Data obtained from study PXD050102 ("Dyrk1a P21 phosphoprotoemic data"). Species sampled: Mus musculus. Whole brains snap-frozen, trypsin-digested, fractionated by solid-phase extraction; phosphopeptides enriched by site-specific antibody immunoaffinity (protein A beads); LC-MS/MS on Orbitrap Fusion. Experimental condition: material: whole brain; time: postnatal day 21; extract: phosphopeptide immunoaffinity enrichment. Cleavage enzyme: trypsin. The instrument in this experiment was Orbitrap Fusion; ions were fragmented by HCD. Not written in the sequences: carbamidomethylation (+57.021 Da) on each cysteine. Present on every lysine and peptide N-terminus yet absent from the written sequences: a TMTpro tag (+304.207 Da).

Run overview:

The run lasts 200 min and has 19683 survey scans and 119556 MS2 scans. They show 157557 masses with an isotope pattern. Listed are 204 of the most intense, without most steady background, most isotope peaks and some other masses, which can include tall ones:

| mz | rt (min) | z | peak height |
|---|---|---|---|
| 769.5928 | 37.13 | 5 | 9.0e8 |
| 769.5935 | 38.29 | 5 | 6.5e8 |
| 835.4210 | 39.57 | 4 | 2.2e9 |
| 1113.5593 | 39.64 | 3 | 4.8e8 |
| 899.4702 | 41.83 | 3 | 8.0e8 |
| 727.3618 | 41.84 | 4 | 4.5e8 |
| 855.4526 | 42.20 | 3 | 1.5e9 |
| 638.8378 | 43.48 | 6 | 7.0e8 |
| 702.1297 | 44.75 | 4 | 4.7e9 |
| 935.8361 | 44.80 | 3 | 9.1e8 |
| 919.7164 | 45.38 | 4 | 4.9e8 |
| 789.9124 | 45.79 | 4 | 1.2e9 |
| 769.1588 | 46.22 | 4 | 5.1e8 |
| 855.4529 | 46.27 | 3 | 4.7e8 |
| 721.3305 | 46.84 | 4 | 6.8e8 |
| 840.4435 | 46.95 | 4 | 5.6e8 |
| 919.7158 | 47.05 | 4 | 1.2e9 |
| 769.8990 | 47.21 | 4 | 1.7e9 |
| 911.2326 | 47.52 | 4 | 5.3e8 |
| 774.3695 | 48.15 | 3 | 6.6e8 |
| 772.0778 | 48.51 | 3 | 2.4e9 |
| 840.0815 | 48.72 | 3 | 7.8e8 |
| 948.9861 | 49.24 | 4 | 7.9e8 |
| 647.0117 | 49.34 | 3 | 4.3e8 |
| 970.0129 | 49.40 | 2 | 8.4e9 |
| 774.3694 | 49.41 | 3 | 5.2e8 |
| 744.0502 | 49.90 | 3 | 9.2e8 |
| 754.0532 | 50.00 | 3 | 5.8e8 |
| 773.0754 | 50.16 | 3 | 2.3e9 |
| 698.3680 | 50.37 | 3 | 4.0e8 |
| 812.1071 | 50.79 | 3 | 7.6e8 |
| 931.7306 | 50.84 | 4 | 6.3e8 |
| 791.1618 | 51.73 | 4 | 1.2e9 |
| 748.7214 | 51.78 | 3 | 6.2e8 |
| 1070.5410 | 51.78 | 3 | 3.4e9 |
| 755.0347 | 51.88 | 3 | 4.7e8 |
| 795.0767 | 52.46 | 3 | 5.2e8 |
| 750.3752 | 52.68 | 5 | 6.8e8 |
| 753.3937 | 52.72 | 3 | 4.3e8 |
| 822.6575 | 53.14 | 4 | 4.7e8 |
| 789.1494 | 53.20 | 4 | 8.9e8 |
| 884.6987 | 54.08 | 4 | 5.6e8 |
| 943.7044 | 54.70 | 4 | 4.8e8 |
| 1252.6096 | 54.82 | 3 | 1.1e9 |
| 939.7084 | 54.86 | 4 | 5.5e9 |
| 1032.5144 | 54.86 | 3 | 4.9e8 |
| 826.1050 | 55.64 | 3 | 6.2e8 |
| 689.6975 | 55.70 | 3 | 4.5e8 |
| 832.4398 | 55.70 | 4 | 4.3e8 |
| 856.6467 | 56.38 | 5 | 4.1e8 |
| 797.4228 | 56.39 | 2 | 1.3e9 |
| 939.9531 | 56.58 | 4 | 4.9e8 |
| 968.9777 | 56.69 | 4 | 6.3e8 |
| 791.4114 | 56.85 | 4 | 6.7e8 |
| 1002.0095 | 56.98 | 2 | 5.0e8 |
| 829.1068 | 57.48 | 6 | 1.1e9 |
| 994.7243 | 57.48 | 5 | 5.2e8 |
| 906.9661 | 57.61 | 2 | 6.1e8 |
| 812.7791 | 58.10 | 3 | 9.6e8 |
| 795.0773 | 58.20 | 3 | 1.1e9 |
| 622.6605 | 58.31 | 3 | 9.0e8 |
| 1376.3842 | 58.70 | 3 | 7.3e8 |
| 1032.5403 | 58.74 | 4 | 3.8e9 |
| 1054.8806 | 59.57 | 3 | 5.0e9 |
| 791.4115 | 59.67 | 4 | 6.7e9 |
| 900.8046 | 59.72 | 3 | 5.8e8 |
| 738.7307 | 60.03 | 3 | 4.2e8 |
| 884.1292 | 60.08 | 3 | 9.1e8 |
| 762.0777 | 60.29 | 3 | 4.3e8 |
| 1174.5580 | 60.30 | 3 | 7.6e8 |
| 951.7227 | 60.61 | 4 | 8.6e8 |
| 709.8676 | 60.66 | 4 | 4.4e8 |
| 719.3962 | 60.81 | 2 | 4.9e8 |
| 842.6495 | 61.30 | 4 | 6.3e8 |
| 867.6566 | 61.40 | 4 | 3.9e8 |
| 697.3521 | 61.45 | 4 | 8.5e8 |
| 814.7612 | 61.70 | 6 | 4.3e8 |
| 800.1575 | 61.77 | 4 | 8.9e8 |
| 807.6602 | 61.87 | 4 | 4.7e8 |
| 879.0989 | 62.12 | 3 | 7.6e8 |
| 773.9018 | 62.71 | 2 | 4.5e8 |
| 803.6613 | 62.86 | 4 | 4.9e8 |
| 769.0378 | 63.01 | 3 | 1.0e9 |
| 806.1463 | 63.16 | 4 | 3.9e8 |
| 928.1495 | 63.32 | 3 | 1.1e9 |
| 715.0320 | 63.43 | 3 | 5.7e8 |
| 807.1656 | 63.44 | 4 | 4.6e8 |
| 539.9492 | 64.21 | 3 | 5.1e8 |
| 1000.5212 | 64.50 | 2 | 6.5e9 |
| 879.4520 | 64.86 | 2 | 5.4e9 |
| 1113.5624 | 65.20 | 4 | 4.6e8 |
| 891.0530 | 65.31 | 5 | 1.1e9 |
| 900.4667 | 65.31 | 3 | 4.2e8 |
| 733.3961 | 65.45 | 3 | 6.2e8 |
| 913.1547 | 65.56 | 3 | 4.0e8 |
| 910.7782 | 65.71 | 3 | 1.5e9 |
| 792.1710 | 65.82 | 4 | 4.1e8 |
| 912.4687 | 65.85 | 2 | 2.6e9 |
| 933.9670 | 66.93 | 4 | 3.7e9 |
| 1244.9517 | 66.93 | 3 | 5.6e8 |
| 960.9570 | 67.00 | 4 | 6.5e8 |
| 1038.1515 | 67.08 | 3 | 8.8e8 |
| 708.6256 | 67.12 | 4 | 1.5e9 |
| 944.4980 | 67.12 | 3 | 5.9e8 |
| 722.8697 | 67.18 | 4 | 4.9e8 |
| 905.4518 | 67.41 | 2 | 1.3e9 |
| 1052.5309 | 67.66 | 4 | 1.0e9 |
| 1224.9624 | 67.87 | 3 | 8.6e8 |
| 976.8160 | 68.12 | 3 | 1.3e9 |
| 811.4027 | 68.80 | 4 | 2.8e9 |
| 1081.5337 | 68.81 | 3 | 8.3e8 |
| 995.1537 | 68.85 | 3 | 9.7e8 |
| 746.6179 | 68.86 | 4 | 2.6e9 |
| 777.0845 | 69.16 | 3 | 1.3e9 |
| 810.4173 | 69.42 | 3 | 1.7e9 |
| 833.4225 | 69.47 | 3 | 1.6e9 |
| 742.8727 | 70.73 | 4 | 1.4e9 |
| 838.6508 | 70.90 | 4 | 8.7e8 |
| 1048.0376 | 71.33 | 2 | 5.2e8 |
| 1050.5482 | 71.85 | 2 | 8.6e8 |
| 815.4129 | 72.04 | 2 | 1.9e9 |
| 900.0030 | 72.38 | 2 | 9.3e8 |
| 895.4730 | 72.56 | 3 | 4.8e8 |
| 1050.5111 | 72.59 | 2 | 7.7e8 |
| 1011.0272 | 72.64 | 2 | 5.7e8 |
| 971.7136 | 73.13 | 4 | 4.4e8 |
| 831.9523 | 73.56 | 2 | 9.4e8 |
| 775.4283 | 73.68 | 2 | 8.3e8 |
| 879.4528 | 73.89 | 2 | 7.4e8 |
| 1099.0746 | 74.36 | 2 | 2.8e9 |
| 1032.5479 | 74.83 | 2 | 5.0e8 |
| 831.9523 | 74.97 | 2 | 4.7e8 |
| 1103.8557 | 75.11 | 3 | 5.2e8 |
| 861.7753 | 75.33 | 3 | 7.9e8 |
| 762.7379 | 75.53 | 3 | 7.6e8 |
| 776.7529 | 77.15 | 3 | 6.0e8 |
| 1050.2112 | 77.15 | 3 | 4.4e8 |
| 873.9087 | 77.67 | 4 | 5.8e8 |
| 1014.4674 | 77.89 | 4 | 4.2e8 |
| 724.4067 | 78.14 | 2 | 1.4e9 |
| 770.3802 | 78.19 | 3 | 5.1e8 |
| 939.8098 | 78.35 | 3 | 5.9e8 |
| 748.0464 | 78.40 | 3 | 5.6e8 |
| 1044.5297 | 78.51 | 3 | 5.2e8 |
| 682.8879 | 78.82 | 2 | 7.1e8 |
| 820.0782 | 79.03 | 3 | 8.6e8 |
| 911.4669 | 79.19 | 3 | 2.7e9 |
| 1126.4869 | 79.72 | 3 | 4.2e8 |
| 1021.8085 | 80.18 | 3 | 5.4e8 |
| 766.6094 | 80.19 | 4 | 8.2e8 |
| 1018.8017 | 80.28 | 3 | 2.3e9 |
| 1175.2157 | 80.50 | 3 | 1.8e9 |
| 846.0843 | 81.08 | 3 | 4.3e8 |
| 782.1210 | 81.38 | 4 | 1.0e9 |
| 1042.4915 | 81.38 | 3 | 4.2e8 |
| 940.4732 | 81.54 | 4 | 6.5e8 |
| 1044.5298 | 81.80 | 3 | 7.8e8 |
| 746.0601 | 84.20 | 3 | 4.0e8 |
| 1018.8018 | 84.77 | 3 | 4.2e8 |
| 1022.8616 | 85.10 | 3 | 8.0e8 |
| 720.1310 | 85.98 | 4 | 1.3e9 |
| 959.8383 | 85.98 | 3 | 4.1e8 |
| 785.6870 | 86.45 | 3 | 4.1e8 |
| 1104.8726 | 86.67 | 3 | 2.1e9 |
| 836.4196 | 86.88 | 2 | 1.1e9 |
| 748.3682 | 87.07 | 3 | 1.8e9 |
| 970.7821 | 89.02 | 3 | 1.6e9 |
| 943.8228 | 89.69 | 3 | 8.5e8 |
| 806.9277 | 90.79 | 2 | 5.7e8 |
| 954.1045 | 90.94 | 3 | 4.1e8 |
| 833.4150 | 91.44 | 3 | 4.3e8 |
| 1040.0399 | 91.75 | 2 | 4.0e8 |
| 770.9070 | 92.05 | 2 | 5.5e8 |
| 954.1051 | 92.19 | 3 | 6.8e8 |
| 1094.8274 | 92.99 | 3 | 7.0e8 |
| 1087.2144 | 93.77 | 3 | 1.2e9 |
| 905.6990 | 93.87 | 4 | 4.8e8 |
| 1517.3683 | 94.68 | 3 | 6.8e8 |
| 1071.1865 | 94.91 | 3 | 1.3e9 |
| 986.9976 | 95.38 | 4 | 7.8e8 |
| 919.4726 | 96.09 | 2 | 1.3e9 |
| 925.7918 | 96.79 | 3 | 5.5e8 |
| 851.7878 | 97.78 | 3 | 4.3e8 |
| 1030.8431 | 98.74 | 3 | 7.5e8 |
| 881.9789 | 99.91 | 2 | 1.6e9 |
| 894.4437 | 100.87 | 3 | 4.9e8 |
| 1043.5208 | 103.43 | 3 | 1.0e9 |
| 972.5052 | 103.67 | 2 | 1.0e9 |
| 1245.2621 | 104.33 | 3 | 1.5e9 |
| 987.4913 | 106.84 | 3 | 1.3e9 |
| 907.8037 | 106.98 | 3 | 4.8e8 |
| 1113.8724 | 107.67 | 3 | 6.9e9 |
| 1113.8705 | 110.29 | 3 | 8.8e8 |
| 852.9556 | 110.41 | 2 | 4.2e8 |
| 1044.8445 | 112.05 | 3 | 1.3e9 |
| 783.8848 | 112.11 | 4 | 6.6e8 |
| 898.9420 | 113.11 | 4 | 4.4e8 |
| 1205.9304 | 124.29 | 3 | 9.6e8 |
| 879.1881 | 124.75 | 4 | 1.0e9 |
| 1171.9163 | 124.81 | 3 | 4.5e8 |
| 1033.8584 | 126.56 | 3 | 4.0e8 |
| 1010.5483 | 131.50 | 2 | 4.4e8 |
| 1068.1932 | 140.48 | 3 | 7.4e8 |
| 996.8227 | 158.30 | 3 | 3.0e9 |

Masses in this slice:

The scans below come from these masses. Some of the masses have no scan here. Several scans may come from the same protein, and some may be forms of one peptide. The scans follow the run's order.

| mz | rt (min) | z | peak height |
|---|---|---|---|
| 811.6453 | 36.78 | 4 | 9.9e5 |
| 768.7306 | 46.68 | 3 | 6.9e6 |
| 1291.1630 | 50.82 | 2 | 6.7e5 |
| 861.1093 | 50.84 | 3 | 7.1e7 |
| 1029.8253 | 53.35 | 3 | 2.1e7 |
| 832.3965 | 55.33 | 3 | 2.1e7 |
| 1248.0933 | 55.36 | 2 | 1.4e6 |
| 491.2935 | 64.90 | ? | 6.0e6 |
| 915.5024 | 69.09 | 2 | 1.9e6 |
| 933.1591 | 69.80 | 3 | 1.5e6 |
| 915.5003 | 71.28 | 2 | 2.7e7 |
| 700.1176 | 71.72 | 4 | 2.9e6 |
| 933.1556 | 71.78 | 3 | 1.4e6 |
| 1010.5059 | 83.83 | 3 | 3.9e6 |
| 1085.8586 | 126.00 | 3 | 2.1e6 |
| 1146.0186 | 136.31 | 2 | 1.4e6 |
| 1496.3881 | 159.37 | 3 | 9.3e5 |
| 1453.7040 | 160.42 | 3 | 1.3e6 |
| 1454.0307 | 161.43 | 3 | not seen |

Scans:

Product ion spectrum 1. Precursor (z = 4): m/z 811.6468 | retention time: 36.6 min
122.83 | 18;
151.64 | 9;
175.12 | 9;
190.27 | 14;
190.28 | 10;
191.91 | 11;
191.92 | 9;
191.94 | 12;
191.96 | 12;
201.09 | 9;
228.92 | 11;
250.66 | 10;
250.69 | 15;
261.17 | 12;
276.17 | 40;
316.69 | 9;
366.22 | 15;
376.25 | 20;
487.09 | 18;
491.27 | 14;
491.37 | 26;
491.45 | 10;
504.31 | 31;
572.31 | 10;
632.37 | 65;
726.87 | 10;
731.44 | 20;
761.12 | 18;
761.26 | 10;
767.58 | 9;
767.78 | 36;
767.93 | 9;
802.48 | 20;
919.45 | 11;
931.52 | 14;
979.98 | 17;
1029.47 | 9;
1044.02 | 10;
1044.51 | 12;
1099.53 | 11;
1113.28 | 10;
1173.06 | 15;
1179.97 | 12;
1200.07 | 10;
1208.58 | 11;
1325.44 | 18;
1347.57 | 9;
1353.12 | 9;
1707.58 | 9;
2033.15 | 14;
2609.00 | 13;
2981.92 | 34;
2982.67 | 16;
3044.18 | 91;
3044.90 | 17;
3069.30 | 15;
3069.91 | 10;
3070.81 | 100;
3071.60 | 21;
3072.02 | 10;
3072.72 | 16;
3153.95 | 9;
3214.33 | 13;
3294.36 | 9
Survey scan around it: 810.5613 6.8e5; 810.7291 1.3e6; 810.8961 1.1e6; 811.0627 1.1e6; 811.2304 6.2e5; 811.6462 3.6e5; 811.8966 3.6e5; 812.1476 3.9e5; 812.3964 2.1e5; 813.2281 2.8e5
Fragment ions: 175.12 (y1); 376.25 (b1); 504.31 (b2); 572.31 (y10-H3PO4++); 632.37 (b3); 731.44 (b4); 802.48 (b5); 931.52 (b6); 979.98 (y18-H3PO4++); 1044.02 (y19-H3PO4++)
Leading candidate: AQQVAEQQSQQEQGGTPPAPHS(+79.97)PFRR
Confidence in the match: highly likely

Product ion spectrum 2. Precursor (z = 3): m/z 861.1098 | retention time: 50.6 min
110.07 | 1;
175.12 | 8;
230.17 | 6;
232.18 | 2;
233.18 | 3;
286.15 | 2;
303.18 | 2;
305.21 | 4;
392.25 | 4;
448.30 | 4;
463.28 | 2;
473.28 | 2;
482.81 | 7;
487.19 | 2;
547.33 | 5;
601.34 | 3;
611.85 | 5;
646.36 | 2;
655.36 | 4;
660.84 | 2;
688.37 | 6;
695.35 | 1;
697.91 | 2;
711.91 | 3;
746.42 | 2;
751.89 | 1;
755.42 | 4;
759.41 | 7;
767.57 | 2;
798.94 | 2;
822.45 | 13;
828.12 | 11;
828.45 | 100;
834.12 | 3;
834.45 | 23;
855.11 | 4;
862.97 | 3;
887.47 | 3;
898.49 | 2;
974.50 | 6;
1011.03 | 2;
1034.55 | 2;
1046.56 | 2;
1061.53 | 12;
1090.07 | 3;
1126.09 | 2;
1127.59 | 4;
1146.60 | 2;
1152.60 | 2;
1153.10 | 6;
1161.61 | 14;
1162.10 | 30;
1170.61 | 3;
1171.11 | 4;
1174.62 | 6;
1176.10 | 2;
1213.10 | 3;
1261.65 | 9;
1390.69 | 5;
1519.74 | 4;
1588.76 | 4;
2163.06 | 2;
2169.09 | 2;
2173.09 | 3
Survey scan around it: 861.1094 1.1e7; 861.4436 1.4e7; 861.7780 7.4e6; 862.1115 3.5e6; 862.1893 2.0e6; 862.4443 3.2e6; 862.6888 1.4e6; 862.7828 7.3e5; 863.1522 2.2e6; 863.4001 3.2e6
Fragment ions: 175.12 (y1); 286.15 (y2-NH3); 303.18 (y2); 305.21 (tag ion); 392.25 (b1); 448.30 (b3++); 463.28 (b2); 473.28 (y4); 482.81 (b4-H3PO4++); 547.33 (b5-H3PO4++); 601.34 (y6); 611.85 (b6-H3PO4++); 655.36 (b7-H3PO4++); 660.84 (b6++); 688.37 (y7); 695.35 (b7-H2O++); 711.91 (b8-H3PO4++); 751.89 (b8-H2O++); 755.42 (b9-H3PO4++); 759.41 (y8); 798.94 (b10-H3PO4++); 828.45 (p-H3PO4+++); 855.11 (p-H2O+++); 862.97 (b11-H3PO4++); 887.47 (y9); 898.49 (b12-H3PO4++); 974.50 (y10); 1011.03 (y17-H3PO4++); 1034.55 (b16-H3PO4++); 1046.56 (y18-H3PO4++); 1061.53 (y11); 1174.62 (y12); 1261.65 (y13); 1390.69 (y14); 1519.74 (y15); 1588.76 (y16-H3PO4)
Leading candidate: SAKS(+79.97)EESLSSQASGAGLQR
Confidence in the match: almost certain

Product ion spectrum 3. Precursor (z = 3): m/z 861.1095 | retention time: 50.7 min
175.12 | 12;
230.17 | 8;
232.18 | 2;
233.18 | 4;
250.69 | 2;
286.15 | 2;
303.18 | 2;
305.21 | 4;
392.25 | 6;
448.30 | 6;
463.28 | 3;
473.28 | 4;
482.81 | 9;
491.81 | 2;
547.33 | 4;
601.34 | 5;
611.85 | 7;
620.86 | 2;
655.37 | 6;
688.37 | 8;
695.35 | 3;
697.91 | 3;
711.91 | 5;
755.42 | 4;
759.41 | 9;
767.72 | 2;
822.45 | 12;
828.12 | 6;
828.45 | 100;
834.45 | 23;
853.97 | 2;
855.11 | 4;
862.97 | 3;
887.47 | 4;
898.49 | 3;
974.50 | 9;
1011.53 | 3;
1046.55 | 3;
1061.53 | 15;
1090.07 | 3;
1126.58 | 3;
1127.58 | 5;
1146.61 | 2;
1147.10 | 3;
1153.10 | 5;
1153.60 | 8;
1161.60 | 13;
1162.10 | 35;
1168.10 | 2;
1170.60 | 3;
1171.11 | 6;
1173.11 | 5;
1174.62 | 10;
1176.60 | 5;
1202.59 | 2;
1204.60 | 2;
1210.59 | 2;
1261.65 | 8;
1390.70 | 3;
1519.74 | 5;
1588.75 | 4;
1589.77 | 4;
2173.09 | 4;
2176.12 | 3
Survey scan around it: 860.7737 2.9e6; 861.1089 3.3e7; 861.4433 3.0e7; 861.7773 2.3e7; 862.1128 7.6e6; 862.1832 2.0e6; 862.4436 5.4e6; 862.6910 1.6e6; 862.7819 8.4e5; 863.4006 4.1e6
The same precursor as scan 2 and at about the same time. The peaks in common include scan 2's y8, y9, y10, y11, y12, y13, y14 and y15.
Fragment ions: 175.12 (y1); 286.15 (y2-NH3); 303.18 (y2); 305.21 (tag ion); 392.25 (b1); 448.30 (b3++); 463.28 (b2); 473.28 (y4); 482.81 (b4-H3PO4++); 547.33 (b5-H3PO4++); 601.34 (y6); 611.85 (b6-H3PO4++); 655.37 (b7-H3PO4++); 688.37 (y7); 695.35 (b7-H2O++); 711.91 (b8-H3PO4++); 755.42 (b9-H3PO4++); 759.41 (y8); 828.45 (p-H3PO4+++); 855.11 (p-H2O+++); 862.97 (b11-H3PO4++); 887.47 (y9); 898.49 (b12-H3PO4++); 974.50 (y10); 1046.55 (y18-H3PO4++); 1061.53 (y11); 1174.62 (y12); 1261.65 (y13); 1390.70 (y14); 1519.74 (y15); 1588.75 (y16-H3PO4); 1589.77 (y16-H3PO4 iso1)
Leading candidate: SAKS(+79.97)EESLSSQASGAGLQR
Confidence in the match: almost certain

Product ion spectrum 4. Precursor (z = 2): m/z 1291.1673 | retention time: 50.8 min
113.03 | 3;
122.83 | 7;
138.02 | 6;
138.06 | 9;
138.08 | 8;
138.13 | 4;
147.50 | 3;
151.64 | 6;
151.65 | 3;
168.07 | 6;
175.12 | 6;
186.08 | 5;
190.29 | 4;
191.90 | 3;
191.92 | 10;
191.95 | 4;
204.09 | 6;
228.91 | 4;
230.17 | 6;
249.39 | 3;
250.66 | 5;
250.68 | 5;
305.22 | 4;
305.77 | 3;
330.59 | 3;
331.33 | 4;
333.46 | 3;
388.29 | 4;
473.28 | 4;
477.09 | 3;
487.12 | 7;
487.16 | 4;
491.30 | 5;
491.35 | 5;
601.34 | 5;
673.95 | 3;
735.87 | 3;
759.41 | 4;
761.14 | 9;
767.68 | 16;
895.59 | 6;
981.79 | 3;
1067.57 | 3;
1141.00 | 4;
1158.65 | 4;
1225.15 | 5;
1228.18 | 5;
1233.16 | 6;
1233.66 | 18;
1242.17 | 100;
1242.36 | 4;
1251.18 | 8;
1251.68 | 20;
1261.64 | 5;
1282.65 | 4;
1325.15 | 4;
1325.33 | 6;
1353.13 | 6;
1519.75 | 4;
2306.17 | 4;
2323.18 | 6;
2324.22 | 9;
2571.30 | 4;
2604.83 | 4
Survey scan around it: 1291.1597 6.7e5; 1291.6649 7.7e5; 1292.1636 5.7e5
Same neutral mass as scan 2, in a different charge state and at about the same time. Shared peaks include that scan's y1, y4, y6, y8, y13 and y15.
Fragment ions: 175.12 (y1); 305.22 (tag ion); 473.28 (y4); 601.34 (y6); 759.41 (y8); 895.59 (b3); 1242.17 (p-H3PO4++); 1261.64 (y13); 1282.65 (p-NH3++); 1519.75 (y15)
Leading candidate: SAKS(+79.97)EESLSSQASGAGLQR
Confidence in the match: more likely than not
Also possible: S(+79.97)AKSEESLSSQASGAGLQR [less likely]
Same sequence; the site is what is uncertain.

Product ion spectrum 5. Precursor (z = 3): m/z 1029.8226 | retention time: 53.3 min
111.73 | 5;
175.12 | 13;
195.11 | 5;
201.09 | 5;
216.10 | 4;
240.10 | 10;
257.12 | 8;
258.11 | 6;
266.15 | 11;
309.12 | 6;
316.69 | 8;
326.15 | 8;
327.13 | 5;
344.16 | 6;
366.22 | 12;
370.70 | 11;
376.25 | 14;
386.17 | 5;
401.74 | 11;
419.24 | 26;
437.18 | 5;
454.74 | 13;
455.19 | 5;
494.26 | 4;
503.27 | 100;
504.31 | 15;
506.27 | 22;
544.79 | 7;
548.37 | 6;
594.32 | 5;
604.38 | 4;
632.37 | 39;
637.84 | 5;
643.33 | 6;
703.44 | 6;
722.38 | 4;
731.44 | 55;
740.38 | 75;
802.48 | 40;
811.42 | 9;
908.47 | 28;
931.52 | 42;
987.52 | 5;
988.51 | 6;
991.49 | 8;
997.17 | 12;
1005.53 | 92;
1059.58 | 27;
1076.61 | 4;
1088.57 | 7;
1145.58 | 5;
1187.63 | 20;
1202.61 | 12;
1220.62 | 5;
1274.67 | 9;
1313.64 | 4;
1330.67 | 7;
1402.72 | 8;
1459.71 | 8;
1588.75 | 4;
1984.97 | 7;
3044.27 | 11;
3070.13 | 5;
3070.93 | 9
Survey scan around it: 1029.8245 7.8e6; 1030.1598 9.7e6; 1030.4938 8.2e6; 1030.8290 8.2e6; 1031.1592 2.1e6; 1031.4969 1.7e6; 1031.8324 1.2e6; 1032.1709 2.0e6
Relative to scan 1, this peptide measures about 156.11 Da lighter. The peaks in common include that scan's b1, b2, b3, b4, b5, b6 and y1.
Fragment ions: 175.12 (y1); 195.11 (internal PP); 201.09 (internal AE); 216.10 (internal QS); 240.10 (internal EQ-H2O); 257.12 (internal QQ); 258.11 (internal EQ); 266.15 (internal PPA); 326.15 (internal QQS-H2O); 344.16 (internal QQS); 370.70 (y6++); 376.25 (b1); 386.17 (internal EQQ); 419.24 (y3); 454.74 (y8++); 494.26 (y9-H2O++); 503.27 (y9++); 504.31 (b2); 506.27 (y4); 544.79 (y10-H3PO4++); 604.38 (a3); 632.37 (b3); 643.33 (y5); 703.44 (a4); 722.38 (y6-H2O); 731.44 (b4); 740.38 (y6); 802.48 (b5); 811.42 (y7); 908.47 (y8); 931.52 (b6); 987.52 (y9-H2O); 988.51 (y9-NH3); 997.17 (p-H3PO4+++); 1005.53 (y9); 1059.58 (b7); 1088.57 (y10-H3PO4); 1145.58 (y11-H3PO4); 1187.63 (b8); 1202.61 (y12-H3PO4); 1274.67 (b9); 1330.67 (y13-H3PO4); 1402.72 (b10); 1459.71 (y14-H3PO4); 1984.97 (b16-H3PO4)
Leading candidate: AQQVAEQQSQQEQGGT(+79.97)PPAPHSPFR
Confidence in the match: almost certain

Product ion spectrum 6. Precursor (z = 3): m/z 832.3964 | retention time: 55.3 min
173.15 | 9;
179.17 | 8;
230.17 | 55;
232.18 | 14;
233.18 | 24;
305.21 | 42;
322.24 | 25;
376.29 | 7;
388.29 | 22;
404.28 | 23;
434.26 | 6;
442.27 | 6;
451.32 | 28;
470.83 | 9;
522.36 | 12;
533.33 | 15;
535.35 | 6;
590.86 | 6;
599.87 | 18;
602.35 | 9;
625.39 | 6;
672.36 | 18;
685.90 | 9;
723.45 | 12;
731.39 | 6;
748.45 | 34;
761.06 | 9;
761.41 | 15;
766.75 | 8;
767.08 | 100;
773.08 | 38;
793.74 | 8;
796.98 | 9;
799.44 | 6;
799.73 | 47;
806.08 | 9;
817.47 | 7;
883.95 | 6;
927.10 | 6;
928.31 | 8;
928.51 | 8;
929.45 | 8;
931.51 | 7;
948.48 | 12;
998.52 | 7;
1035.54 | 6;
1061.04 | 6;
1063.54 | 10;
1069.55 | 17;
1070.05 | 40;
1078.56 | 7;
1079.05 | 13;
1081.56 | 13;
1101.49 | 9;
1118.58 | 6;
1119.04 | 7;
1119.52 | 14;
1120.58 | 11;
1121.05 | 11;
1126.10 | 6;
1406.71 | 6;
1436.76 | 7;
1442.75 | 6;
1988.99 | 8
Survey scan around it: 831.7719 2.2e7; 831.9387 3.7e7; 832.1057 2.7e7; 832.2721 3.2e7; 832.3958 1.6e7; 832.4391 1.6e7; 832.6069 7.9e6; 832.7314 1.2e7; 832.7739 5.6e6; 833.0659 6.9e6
Fragment ions: 305.21 (tag ion); 376.29 (a1); 404.28 (b1); 451.32 (y1); 470.83 (y3++); 533.33 (b2); 535.35 (y4++); 590.86 (y5-H2O++); 599.87 (y5++); 602.35 (b3-H3PO4); 685.90 (y7++); 731.39 (b4-H3PO4); 799.73 (p-H3PO4+++)
Leading candidate: VES(+79.97)EES(+79.97)GDEEGKK
Confidence in the match: almost certain

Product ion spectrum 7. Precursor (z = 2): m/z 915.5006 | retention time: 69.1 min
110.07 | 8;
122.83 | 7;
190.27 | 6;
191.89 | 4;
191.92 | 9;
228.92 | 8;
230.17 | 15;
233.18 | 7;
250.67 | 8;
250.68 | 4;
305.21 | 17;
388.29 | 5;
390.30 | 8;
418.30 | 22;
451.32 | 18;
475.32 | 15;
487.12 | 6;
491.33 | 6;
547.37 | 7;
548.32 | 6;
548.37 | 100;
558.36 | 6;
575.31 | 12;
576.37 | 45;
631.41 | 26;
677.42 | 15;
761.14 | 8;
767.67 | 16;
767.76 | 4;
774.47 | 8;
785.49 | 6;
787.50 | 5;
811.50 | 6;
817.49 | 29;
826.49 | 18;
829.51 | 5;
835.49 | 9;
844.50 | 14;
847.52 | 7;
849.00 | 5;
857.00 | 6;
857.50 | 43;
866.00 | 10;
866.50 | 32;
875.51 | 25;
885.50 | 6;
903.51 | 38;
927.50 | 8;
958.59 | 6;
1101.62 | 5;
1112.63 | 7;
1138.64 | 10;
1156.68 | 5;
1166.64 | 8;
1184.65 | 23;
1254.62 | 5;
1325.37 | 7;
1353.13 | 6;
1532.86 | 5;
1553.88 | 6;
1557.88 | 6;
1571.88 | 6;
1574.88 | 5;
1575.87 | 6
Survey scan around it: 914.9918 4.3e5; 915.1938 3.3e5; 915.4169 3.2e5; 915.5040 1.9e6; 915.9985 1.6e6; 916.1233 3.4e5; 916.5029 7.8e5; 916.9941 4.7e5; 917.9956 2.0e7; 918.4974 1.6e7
Fragment ions: 305.21 (tag ion); 390.30 (a1); 418.30 (b1); 451.32 (y1); 475.32 (b2); 548.37 (y2); 558.36 (b3-H2O); 576.37 (b3); 631.41 (y3-H3PO4); 774.47 (b5); 829.51 (y5-H3PO4); 866.50 (p-H3PO4++); 875.51 (a6); 885.50 (b6-H2O); 903.51 (b6); 927.50 (y5); 1101.62 (b8); 1184.65 (b9-H3PO4); 1254.62 (y8)
Leading candidate: LGTPTEPTT(+79.97)PK
Confidence in the match: almost certain

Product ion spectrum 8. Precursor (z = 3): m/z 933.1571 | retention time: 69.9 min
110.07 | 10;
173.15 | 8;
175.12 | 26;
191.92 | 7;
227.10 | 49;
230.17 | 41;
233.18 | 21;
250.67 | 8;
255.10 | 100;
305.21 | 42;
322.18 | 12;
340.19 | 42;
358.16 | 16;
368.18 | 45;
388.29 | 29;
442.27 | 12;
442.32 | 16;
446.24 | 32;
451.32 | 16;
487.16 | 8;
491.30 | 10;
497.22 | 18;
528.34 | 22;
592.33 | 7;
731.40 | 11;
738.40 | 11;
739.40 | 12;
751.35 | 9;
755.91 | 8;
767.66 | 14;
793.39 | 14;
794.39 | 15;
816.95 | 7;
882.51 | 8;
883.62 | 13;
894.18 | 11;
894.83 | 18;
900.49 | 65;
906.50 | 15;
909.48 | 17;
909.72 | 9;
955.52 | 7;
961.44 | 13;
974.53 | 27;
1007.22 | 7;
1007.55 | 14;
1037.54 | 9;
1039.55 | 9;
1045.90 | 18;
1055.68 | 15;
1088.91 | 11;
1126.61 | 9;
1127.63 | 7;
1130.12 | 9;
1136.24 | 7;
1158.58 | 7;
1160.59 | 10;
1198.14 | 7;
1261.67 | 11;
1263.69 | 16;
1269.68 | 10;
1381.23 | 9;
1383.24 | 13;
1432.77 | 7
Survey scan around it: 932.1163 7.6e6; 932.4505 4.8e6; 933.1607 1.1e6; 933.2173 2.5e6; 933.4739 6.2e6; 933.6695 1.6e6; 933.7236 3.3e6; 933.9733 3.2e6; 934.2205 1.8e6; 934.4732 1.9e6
Fragment ions: 110.07 (H immonium); 175.12 (y1); 305.21 (tag ion); 442.27 (b1); 446.24 (y4); 816.95 (y12-H3PO4++); 882.51 (b7); 900.49 (p-H3PO4+++); 909.48 (y14-H3PO4++); 1127.63 (b17-H3PO4++); 1432.77 (y10-H3PO4)
Leading candidate: HGGGGIVANLSEQS(+79.97)LKDGVDR
Confidence in the match: more likely than not
Also possible: HGGGGIVANLS(+79.97)EQSLKDGVDR [less likely]
Same sequence; the site is what is uncertain.

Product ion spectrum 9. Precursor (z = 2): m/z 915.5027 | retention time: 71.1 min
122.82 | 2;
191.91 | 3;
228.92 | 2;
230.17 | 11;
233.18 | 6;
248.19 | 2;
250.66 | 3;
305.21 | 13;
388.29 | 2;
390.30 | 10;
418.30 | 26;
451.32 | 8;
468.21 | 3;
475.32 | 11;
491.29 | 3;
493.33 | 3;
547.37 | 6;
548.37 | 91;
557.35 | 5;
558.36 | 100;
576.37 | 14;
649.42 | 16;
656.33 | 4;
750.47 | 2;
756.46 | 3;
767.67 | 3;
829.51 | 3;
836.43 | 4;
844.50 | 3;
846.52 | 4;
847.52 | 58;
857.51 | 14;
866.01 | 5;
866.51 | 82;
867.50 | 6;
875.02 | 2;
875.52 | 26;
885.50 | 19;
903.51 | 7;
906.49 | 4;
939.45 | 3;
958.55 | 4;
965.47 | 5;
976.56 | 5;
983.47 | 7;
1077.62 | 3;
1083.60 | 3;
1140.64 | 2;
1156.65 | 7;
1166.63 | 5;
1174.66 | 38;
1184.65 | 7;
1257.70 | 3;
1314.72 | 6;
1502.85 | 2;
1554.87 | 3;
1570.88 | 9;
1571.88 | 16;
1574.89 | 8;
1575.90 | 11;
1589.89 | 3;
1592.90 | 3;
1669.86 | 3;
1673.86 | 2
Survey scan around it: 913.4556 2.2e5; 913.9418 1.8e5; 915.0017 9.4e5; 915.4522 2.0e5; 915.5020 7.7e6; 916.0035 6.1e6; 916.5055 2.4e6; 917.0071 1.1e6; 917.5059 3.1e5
Same precursor as scan 7, but 2 min later. A modification may sit on another residue here, which would move the fragments between the two sites. Recurring here: that scan's b1, b2, y1 and y2.
Fragment ions: 305.21 (tag ion); 390.30 (a1); 418.30 (b1); 451.32 (y1); 475.32 (b2); 548.37 (y2); 558.36 (b3-H3PO4); 649.42 (y3); 656.33 (b3); 750.47 (y4); 756.46 (b5-H3PO4); 829.51 (y5-H2O); 836.43 (b5-H2O); 847.52 (y5); 866.51 (p-H3PO4++); 885.50 (b6-H3PO4); 906.49 (p-H2O++); 958.55 (y6-H2O); 965.47 (b6-H2O); 976.56 (y6); 983.47 (b6); 1077.62 (y7); 1083.60 (b8-H3PO4); 1156.65 (y8-H2O); 1174.66 (y8); 1184.65 (b9-H3PO4); 1257.70 (y9-H3PO4); 1314.72 (y10-H3PO4)
Leading candidate: LGT(+79.97)PTEPTTPK
Confidence in the match: almost certain

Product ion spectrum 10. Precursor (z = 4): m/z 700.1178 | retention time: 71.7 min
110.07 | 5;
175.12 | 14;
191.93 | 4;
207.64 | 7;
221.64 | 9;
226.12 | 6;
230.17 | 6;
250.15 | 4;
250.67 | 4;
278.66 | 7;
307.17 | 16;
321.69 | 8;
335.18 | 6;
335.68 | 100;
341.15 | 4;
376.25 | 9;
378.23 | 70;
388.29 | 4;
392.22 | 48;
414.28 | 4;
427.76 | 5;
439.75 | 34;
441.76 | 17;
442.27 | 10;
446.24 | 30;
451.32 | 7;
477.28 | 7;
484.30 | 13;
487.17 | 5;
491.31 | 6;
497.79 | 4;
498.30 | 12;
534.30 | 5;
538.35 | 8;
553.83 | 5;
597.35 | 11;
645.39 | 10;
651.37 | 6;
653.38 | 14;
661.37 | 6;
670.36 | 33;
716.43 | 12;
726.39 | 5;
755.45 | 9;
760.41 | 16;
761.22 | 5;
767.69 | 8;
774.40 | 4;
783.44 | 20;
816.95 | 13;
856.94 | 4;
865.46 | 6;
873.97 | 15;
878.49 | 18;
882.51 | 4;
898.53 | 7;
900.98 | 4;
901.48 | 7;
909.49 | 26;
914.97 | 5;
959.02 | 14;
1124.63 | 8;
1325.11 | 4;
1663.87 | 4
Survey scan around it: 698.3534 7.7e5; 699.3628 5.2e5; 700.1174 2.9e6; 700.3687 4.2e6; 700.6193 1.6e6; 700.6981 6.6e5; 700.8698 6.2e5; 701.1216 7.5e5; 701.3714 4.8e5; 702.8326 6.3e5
Fragment ions: 110.07 (H immonium); 175.12 (y1); 221.64 (b1++); 250.15 (b2++); 278.66 (b3++); 307.17 (b4++); 335.68 (b5++); 392.22 (b6++); 414.28 (a1); 441.76 (b7++); 442.27 (b1); 446.24 (y4); 477.28 (b8++); 534.30 (b9++); 553.83 (y7++); 597.35 (y8++); 661.37 (y9++); 670.36 (b5); 755.45 (a6); 760.41 (y11-H3PO4++); 783.44 (b6); 816.95 (y12-H3PO4++); 873.97 (y13-H3PO4++); 882.51 (b7); 909.49 (y14-H3PO4++); 959.02 (y15-H3PO4++)
Leading candidate: HGGGGIVANLS(+79.97)EQSLKDGVDR
Confidence in the match: highly likely
Also possible: HGGGGIVANLSEQS(+79.97)LKDGVDR [less likely]
Same sequence; the site is what is uncertain.

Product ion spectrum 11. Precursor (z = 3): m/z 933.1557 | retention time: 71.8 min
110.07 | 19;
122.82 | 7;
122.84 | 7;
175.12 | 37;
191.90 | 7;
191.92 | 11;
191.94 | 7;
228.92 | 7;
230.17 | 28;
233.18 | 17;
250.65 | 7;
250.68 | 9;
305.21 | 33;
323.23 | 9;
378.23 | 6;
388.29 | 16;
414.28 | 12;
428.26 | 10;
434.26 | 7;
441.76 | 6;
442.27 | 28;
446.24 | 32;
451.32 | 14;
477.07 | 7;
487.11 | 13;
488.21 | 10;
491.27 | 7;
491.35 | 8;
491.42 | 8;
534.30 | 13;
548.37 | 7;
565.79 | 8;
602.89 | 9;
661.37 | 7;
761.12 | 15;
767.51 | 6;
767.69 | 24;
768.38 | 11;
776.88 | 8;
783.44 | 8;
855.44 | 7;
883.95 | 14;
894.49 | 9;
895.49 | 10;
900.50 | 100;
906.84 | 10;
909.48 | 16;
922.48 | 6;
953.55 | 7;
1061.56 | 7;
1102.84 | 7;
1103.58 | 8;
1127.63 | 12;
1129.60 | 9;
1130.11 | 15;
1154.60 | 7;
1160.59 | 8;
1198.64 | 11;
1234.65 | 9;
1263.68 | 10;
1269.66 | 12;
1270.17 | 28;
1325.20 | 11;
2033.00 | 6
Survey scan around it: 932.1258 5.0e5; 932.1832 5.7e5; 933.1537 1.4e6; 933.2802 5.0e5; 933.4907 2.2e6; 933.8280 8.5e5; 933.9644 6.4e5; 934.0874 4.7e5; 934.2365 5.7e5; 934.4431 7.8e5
Same neutral mass as scan 10, at another charge and at about the same time. Shared peaks include that scan's b1, b6, b7++, b9++, y1, y4 and y9++.
Fragment ions: 110.07 (H immonium); 175.12 (y1); 305.21 (tag ion); 414.28 (a1); 441.76 (b7++); 442.27 (b1); 446.24 (y4); 534.30 (b9++); 661.37 (y9++); 783.44 (b6); 900.50 (p-H3PO4+++); 953.55 (b8); 1127.63 (b17-H3PO4++); 1129.60 (y20-H3PO4++)
Leading candidate: HGGGGIVANLS(+79.97)EQSLKDGVDR
Confidence in the match: about even
Also possible: HGGGGIVANLSEQS(+79.97)LKDGVDR [less likely]
Same sequence; the site is what is uncertain.

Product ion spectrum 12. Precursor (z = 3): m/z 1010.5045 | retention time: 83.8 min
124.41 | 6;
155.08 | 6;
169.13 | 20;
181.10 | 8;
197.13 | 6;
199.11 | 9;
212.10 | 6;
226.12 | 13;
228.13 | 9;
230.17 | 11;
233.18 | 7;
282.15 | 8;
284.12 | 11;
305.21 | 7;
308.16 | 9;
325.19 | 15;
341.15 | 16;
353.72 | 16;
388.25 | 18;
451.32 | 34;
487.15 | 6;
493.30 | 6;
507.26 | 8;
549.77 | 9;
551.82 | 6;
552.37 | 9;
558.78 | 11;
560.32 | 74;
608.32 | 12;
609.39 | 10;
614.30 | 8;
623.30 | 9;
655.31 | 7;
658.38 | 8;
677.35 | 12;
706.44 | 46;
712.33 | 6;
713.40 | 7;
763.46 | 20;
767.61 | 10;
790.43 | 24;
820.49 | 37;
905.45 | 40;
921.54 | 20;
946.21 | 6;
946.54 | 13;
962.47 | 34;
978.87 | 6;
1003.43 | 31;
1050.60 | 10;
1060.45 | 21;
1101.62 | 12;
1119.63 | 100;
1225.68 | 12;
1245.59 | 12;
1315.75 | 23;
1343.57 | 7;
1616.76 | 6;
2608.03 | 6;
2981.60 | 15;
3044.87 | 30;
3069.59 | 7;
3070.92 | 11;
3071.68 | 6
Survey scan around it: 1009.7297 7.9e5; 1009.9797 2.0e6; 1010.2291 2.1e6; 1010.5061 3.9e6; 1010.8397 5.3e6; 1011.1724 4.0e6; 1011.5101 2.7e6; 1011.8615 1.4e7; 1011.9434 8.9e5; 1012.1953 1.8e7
Fragment ions: 155.08 (internal GP); 169.13 (internal PV-CO); 181.10 (internal PT-H2O); 197.13 (internal PV); 199.11 (internal PT); 212.10 (internal GPG); 226.12 (internal QP); 228.13 (internal VQ); 284.12 (internal PGE); 305.21 (tag ion); 325.19 (internal VQP); 341.15 (internal GPGE); 353.72 (y4++); 451.32 (y1); 493.30 (b2); 552.37 (y2); 560.32 (y9++); 608.32 (b3); 609.39 (y3); 658.38 (y11++); 677.35 (b4-H3PO4); 706.44 (y4); 713.40 (y12-H2O++); 763.46 (y5); 790.43 (b5-H3PO4); 820.49 (y6); 905.45 (b6-H3PO4); 921.54 (y7); 962.47 (b7-H3PO4); 1003.43 (b6); 1060.45 (b7); 1101.62 (y9-H2O); 1119.63 (y9); 1245.59 (b10-H3PO4); 1315.75 (y11); 1343.57 (b10); 1616.76 (b14-H3PO4)
Leading candidate: STDS(+79.97)LDGPGEGSVQPVPTTGGPGTK
Confidence in the match: almost certain

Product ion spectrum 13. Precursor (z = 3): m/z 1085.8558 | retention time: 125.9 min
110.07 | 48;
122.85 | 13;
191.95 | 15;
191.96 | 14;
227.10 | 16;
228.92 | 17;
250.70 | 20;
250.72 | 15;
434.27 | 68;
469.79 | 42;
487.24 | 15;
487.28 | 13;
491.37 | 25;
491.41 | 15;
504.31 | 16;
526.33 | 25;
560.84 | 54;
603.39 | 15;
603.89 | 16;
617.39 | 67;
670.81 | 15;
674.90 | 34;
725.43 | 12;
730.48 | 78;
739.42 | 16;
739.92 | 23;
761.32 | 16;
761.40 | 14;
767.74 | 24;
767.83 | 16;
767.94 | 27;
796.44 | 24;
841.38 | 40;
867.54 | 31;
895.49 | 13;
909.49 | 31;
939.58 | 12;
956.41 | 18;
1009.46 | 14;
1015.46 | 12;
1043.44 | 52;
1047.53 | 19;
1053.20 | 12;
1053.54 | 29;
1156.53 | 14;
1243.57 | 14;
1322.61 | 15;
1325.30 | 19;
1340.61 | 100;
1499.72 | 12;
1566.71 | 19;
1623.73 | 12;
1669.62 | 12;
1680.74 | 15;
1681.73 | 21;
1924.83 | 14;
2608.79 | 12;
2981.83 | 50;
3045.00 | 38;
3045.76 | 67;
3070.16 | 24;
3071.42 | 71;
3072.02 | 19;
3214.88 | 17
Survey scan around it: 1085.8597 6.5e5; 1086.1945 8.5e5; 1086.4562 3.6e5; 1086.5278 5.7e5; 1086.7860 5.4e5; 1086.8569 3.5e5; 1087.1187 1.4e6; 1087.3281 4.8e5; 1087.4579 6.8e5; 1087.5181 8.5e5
Fragment ions: 110.07 (H immonium); 227.10 (internal PE); 434.27 (b5++); 469.79 (b6++); 487.28 (b2-NH3); 504.31 (b2); 526.33 (b7++); 560.84 (b8-H3PO4++); 617.39 (b3); 670.81 (y14++); 674.90 (b10-H3PO4++); 730.48 (b4); 739.42 (b11-H3PO4++); 739.92 (b11-H3PO4++ iso1); 767.94 (b12-H3PO4++); 796.44 (b13-H3PO4++); 841.38 (y9); 867.54 (b5); 909.49 (b15-H3PO4++); 956.41 (y10); 1043.44 (y11); 1053.20 (p-H3PO4+++); 1053.54 (p-H3PO4+++ iso1); 1156.53 (y12); 1243.57 (y13); 1322.61 (y14-H2O); 1340.61 (y14); 1566.71 (y16); 1623.73 (y17); 1680.74 (y18); 1681.73 (y18 iso1); 1924.83 (y20)
Leading candidate: AQLLHALS(+79.97)LDEGGPEPSLSDSSSGGSFGR
Confidence in the match: almost certain

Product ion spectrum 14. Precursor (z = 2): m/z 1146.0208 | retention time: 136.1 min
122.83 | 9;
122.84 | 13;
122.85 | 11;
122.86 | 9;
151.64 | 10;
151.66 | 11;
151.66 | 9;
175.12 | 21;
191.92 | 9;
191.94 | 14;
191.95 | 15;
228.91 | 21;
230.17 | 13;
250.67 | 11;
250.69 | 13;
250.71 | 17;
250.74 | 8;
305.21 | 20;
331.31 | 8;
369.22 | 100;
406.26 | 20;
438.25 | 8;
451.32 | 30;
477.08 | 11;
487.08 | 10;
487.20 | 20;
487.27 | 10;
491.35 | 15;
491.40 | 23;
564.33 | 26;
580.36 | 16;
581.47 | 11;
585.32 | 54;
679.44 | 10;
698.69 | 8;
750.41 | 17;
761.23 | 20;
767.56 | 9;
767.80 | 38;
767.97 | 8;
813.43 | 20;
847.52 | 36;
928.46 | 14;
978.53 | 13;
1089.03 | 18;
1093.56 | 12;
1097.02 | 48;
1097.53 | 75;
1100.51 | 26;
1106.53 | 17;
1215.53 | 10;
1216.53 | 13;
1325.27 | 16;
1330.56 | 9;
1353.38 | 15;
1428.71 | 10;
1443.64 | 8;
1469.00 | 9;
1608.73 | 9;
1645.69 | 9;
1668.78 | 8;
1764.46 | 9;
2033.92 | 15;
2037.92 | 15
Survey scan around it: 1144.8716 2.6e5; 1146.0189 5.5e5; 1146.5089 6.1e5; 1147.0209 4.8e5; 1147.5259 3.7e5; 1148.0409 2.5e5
Fragment ions: 175.12 (y1); 305.21 (tag ion); 369.22 (y3); 406.26 (b1); 438.25 (y4-H3PO4); 564.33 (b3); 585.32 (y5-H3PO4); 750.41 (b4); 813.43 (y7-H3PO4); 928.46 (y8-H3PO4); 978.53 (b6); 1097.02 (p-H3PO4++); 1097.53 (p-H3PO4++ iso1); 1100.51 (y10-H3PO4); 1215.53 (y11-H3PO4); 1216.53 (y11-H3PO4 iso1); 1330.56 (y12-H3PO4); 1443.64 (y13-H3PO4); 1608.73 (b12)
Leading candidate: TSAWLDDGDDLDFS(+79.97)PPR
Confidence in the match: almost certain

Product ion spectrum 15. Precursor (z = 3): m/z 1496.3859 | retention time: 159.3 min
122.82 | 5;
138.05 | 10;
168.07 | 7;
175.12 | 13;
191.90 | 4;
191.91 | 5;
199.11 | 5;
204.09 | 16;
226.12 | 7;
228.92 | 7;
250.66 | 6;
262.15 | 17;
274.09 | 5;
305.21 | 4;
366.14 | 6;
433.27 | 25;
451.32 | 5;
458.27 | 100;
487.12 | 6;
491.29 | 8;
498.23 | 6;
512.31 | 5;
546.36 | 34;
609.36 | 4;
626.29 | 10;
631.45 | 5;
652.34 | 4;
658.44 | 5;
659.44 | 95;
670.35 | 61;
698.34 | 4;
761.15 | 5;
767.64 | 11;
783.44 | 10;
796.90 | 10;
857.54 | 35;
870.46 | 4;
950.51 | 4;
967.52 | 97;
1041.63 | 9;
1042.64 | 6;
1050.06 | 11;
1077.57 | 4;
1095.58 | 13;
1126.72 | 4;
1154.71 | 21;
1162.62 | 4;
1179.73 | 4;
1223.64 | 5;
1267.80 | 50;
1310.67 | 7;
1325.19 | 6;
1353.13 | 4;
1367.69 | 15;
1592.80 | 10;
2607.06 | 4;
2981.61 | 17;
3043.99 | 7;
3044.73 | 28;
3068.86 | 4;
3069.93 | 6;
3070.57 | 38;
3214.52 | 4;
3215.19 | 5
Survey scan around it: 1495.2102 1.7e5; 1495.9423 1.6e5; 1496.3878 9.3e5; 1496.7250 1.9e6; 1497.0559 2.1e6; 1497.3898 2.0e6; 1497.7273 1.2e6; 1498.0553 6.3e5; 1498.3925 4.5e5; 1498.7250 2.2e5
Fragment ions: 175.12 (y1); 199.11 (internal PT); 226.12 (internal PQ); 262.15 (y2); 305.21 (tag ion); 433.27 (b1); 458.27 (y4); 498.23 (internal PQGSQ); 546.36 (b2); 609.36 (internal PTPSLI); 626.29 (internal PQGSQQ); 631.45 (a3); 652.34 (y6-H2O); 659.44 (b3); 670.35 (y6); 698.34 (internal PTIQEE); 783.44 (y7); 796.90 (y15++); 857.54 (b5); 870.46 (y8); 967.52 (y9); 1041.63 (b7); 1077.57 (y10-H2O); 1095.58 (y10); 1126.72 (a8); 1154.71 (b8); 1223.64 (y11); 1267.80 (b9); 1310.67 (y12); 1367.69 (y13); 1592.80 (y15)
Leading candidate: QILPTPSLIPTIQEEEDS(+79.97)DEDCPQGSQQPSLPDPVSR
Confidence in the match: more likely than not
Also possible: QILPTPSLIPT(+79.97)IQEEEDSDEDCPQGSQQPSLPDPVSR [less likely]
Same sequence; the site is what is uncertain.

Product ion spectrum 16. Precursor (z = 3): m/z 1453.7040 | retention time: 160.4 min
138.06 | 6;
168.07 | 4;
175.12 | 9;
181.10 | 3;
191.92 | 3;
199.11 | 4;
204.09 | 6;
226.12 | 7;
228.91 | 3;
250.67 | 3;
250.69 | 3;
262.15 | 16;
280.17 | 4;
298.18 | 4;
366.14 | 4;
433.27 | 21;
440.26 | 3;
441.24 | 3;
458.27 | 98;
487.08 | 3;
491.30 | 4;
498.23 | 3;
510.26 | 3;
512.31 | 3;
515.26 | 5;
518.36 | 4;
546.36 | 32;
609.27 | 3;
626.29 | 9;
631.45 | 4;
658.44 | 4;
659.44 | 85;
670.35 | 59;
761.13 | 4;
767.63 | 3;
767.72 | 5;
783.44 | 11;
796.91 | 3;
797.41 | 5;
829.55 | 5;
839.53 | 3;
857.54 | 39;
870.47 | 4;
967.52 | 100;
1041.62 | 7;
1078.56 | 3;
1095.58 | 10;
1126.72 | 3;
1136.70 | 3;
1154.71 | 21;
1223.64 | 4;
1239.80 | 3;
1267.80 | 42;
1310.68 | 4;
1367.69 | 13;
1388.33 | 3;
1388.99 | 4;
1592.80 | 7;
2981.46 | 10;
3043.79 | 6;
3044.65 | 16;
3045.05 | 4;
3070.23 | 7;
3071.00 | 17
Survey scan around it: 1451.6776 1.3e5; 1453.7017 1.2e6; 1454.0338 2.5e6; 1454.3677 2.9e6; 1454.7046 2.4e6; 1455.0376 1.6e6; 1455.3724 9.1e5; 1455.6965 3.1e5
Fragment ions: 175.12 (y1); 181.10 (internal PT-H2O); 199.11 (internal PT); 226.12 (internal PQ); 262.15 (y2); 280.17 (internal PSL-H2O); 298.18 (internal PSL); 433.27 (b1); 440.26 (y4-H2O); 458.27 (y4); 498.23 (internal PQGSQ); 510.26 (internal PSLPD); 518.36 (a2); 546.36 (b2); 626.29 (internal PQGSQQ); 631.45 (a3); 659.44 (b3); 670.35 (y6); 783.44 (y7); 796.91 (y15++); 797.41 (y15++ iso1); 829.55 (a5); 839.53 (b5-H2O); 857.54 (b5); 870.47 (y8); 967.52 (y9); 1041.62 (b7); 1095.58 (y10); 1126.72 (a8); 1136.70 (b8-H2O); 1154.71 (b8); 1223.64 (y11); 1239.80 (a9); 1267.80 (b9); 1310.68 (y12); 1367.69 (y13); 1592.80 (y15)
Leading candidate: QILPTPSLIPTIEEEDS(+79.97)DEDCPQGSQQPSLPDPVSR
Confidence in the match: more likely than not
Also possible: QILPTPSLIPT(+79.97)IEEEDSDEDCPQGSQQPSLPDPVSR [less likely]
Same sequence; the site is what is uncertain.

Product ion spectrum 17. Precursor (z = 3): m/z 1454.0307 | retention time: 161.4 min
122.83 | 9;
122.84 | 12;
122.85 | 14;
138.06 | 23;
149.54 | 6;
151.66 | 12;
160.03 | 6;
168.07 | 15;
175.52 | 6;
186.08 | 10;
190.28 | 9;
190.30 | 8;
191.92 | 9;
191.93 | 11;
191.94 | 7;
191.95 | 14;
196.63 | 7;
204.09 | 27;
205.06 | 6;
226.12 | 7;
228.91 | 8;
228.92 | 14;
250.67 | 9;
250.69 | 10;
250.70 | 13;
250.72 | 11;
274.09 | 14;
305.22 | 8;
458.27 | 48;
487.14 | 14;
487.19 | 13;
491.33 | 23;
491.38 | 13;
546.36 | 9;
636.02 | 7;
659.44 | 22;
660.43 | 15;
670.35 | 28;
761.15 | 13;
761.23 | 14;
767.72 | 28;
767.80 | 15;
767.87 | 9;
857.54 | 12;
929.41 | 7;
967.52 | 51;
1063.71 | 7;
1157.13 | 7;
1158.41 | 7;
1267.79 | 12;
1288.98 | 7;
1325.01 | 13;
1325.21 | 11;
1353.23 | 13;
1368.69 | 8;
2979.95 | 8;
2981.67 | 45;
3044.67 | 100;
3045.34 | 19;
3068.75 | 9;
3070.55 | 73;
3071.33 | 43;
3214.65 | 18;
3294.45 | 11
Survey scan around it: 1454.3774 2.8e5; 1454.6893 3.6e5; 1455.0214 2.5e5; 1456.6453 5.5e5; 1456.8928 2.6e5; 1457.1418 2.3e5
Fragment ions: 305.22 (tag ion); 458.27 (y4); 546.36 (b2); 659.44 (b3); 670.35 (y6); 857.54 (b5); 967.52 (y9); 1267.79 (b9)
Leading candidate: QILPTPSLIPTIEEEDSDEDCPQGS(+79.97)QQPSLPDPVSR selected as M+1
Confidence in the match: less likely
Also possible: QILPTPSLIPTIEEEDS(+79.97)DEDCPQGSQQPSLPDPVSR selected as M+1 [less likely]; QILPTPSLIPT(+79.97)IEEEDSDEDCPQGSQQPSLPDPVSR selected as M+1 [less likely]
Same sequence; the site is what is uncertain.

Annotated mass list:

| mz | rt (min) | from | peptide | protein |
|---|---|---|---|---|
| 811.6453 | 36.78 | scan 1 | AQQVAEQQSQQEQGGTPPAPHS(+79.97)PFRR | Arhgap33 |
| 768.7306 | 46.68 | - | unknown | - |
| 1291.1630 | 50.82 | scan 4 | SAKS(+79.97)EESLSSQASGAGLQR (site uncertain) | Arhgap33 |
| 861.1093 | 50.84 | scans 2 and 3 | SAKS(+79.97)EESLSSQASGAGLQR | Arhgap33 |
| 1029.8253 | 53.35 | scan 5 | AQQVAEQQSQQEQGGT(+79.97)PPAPHSPFR | Arhgap33 |
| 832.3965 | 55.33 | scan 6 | VES(+79.97)EES(+79.97)GDEEGKK | Ppp1r7 |
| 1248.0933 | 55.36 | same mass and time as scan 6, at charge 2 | VES(+79.97)EES(+79.97)GDEEGKK | Ppp1r7 |
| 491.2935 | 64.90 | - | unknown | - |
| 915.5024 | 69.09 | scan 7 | LGTPTEPTT(+79.97)PK | Arhgap33 |
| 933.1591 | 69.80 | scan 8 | HGGGGIVANLSEQS(+79.97)LKDGVDR (site uncertain) | Ppp1r7 |
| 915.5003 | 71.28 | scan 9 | LGT(+79.97)PTEPTTPK | Arhgap33 |
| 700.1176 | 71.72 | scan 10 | HGGGGIVANLS(+79.97)EQSLKDGVDR (site uncertain) | Ppp1r7 |
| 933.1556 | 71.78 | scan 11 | HGGGGIVANLS(+79.97)EQSLKDGVDR (site uncertain) | Ppp1r7 |
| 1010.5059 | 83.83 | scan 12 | STDS(+79.97)LDGPGEGSVQPVPTTGGPGTK | Arhgap33 |
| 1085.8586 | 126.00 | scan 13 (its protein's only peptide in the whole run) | AQLLHALS(+79.97)LDEGGPEPSLSDSSSGGSFGR | N4bp3 (rests on one peptide) |
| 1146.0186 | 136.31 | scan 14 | TSAWLDDGDDLDFS(+79.97)PPR | Arhgap33 |
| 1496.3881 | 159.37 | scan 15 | QILPTPSLIPTIQEEEDS(+79.97)DEDCPQGSQQPSLPDPVSR (site uncertain) | Fam13c |
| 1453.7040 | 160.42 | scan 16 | QILPTPSLIPTIEEEDS(+79.97)DEDCPQGSQQPSLPDPVSR (site uncertain) | a variant or close relative of Fam13c |
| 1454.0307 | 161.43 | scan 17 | QILPTPSLIPTIEEEDSDEDCPQGS(+79.97)QQPSLPDPVSR selected as M+1 (only a guess) | a variant or close relative of Fam13c, if the peptide is right |

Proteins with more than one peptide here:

- Scans 1, 2, 3, 4, 5, 7, 9, 12 and 14: 6 peptides of Rho GTPase-activating protein 33 (Arhgap33, Q80YF9). These scans cover residues 29-53, 580-590, 657-675, 736-752 and 928-953 of its 1305 residues.
- Scans 6, 8, 10 and 11: 2 peptides of Protein phosphatase 1 regulatory subunit 7 (Ppp1r7, Q3UM45). These scans cover residues 22-55 of its 361 residues.
- Scans 15 and 16: 2 peptides of Protein FAM13C (Fam13c, Q9DBR2) or of its close relatives. Scan 17 may belong here too.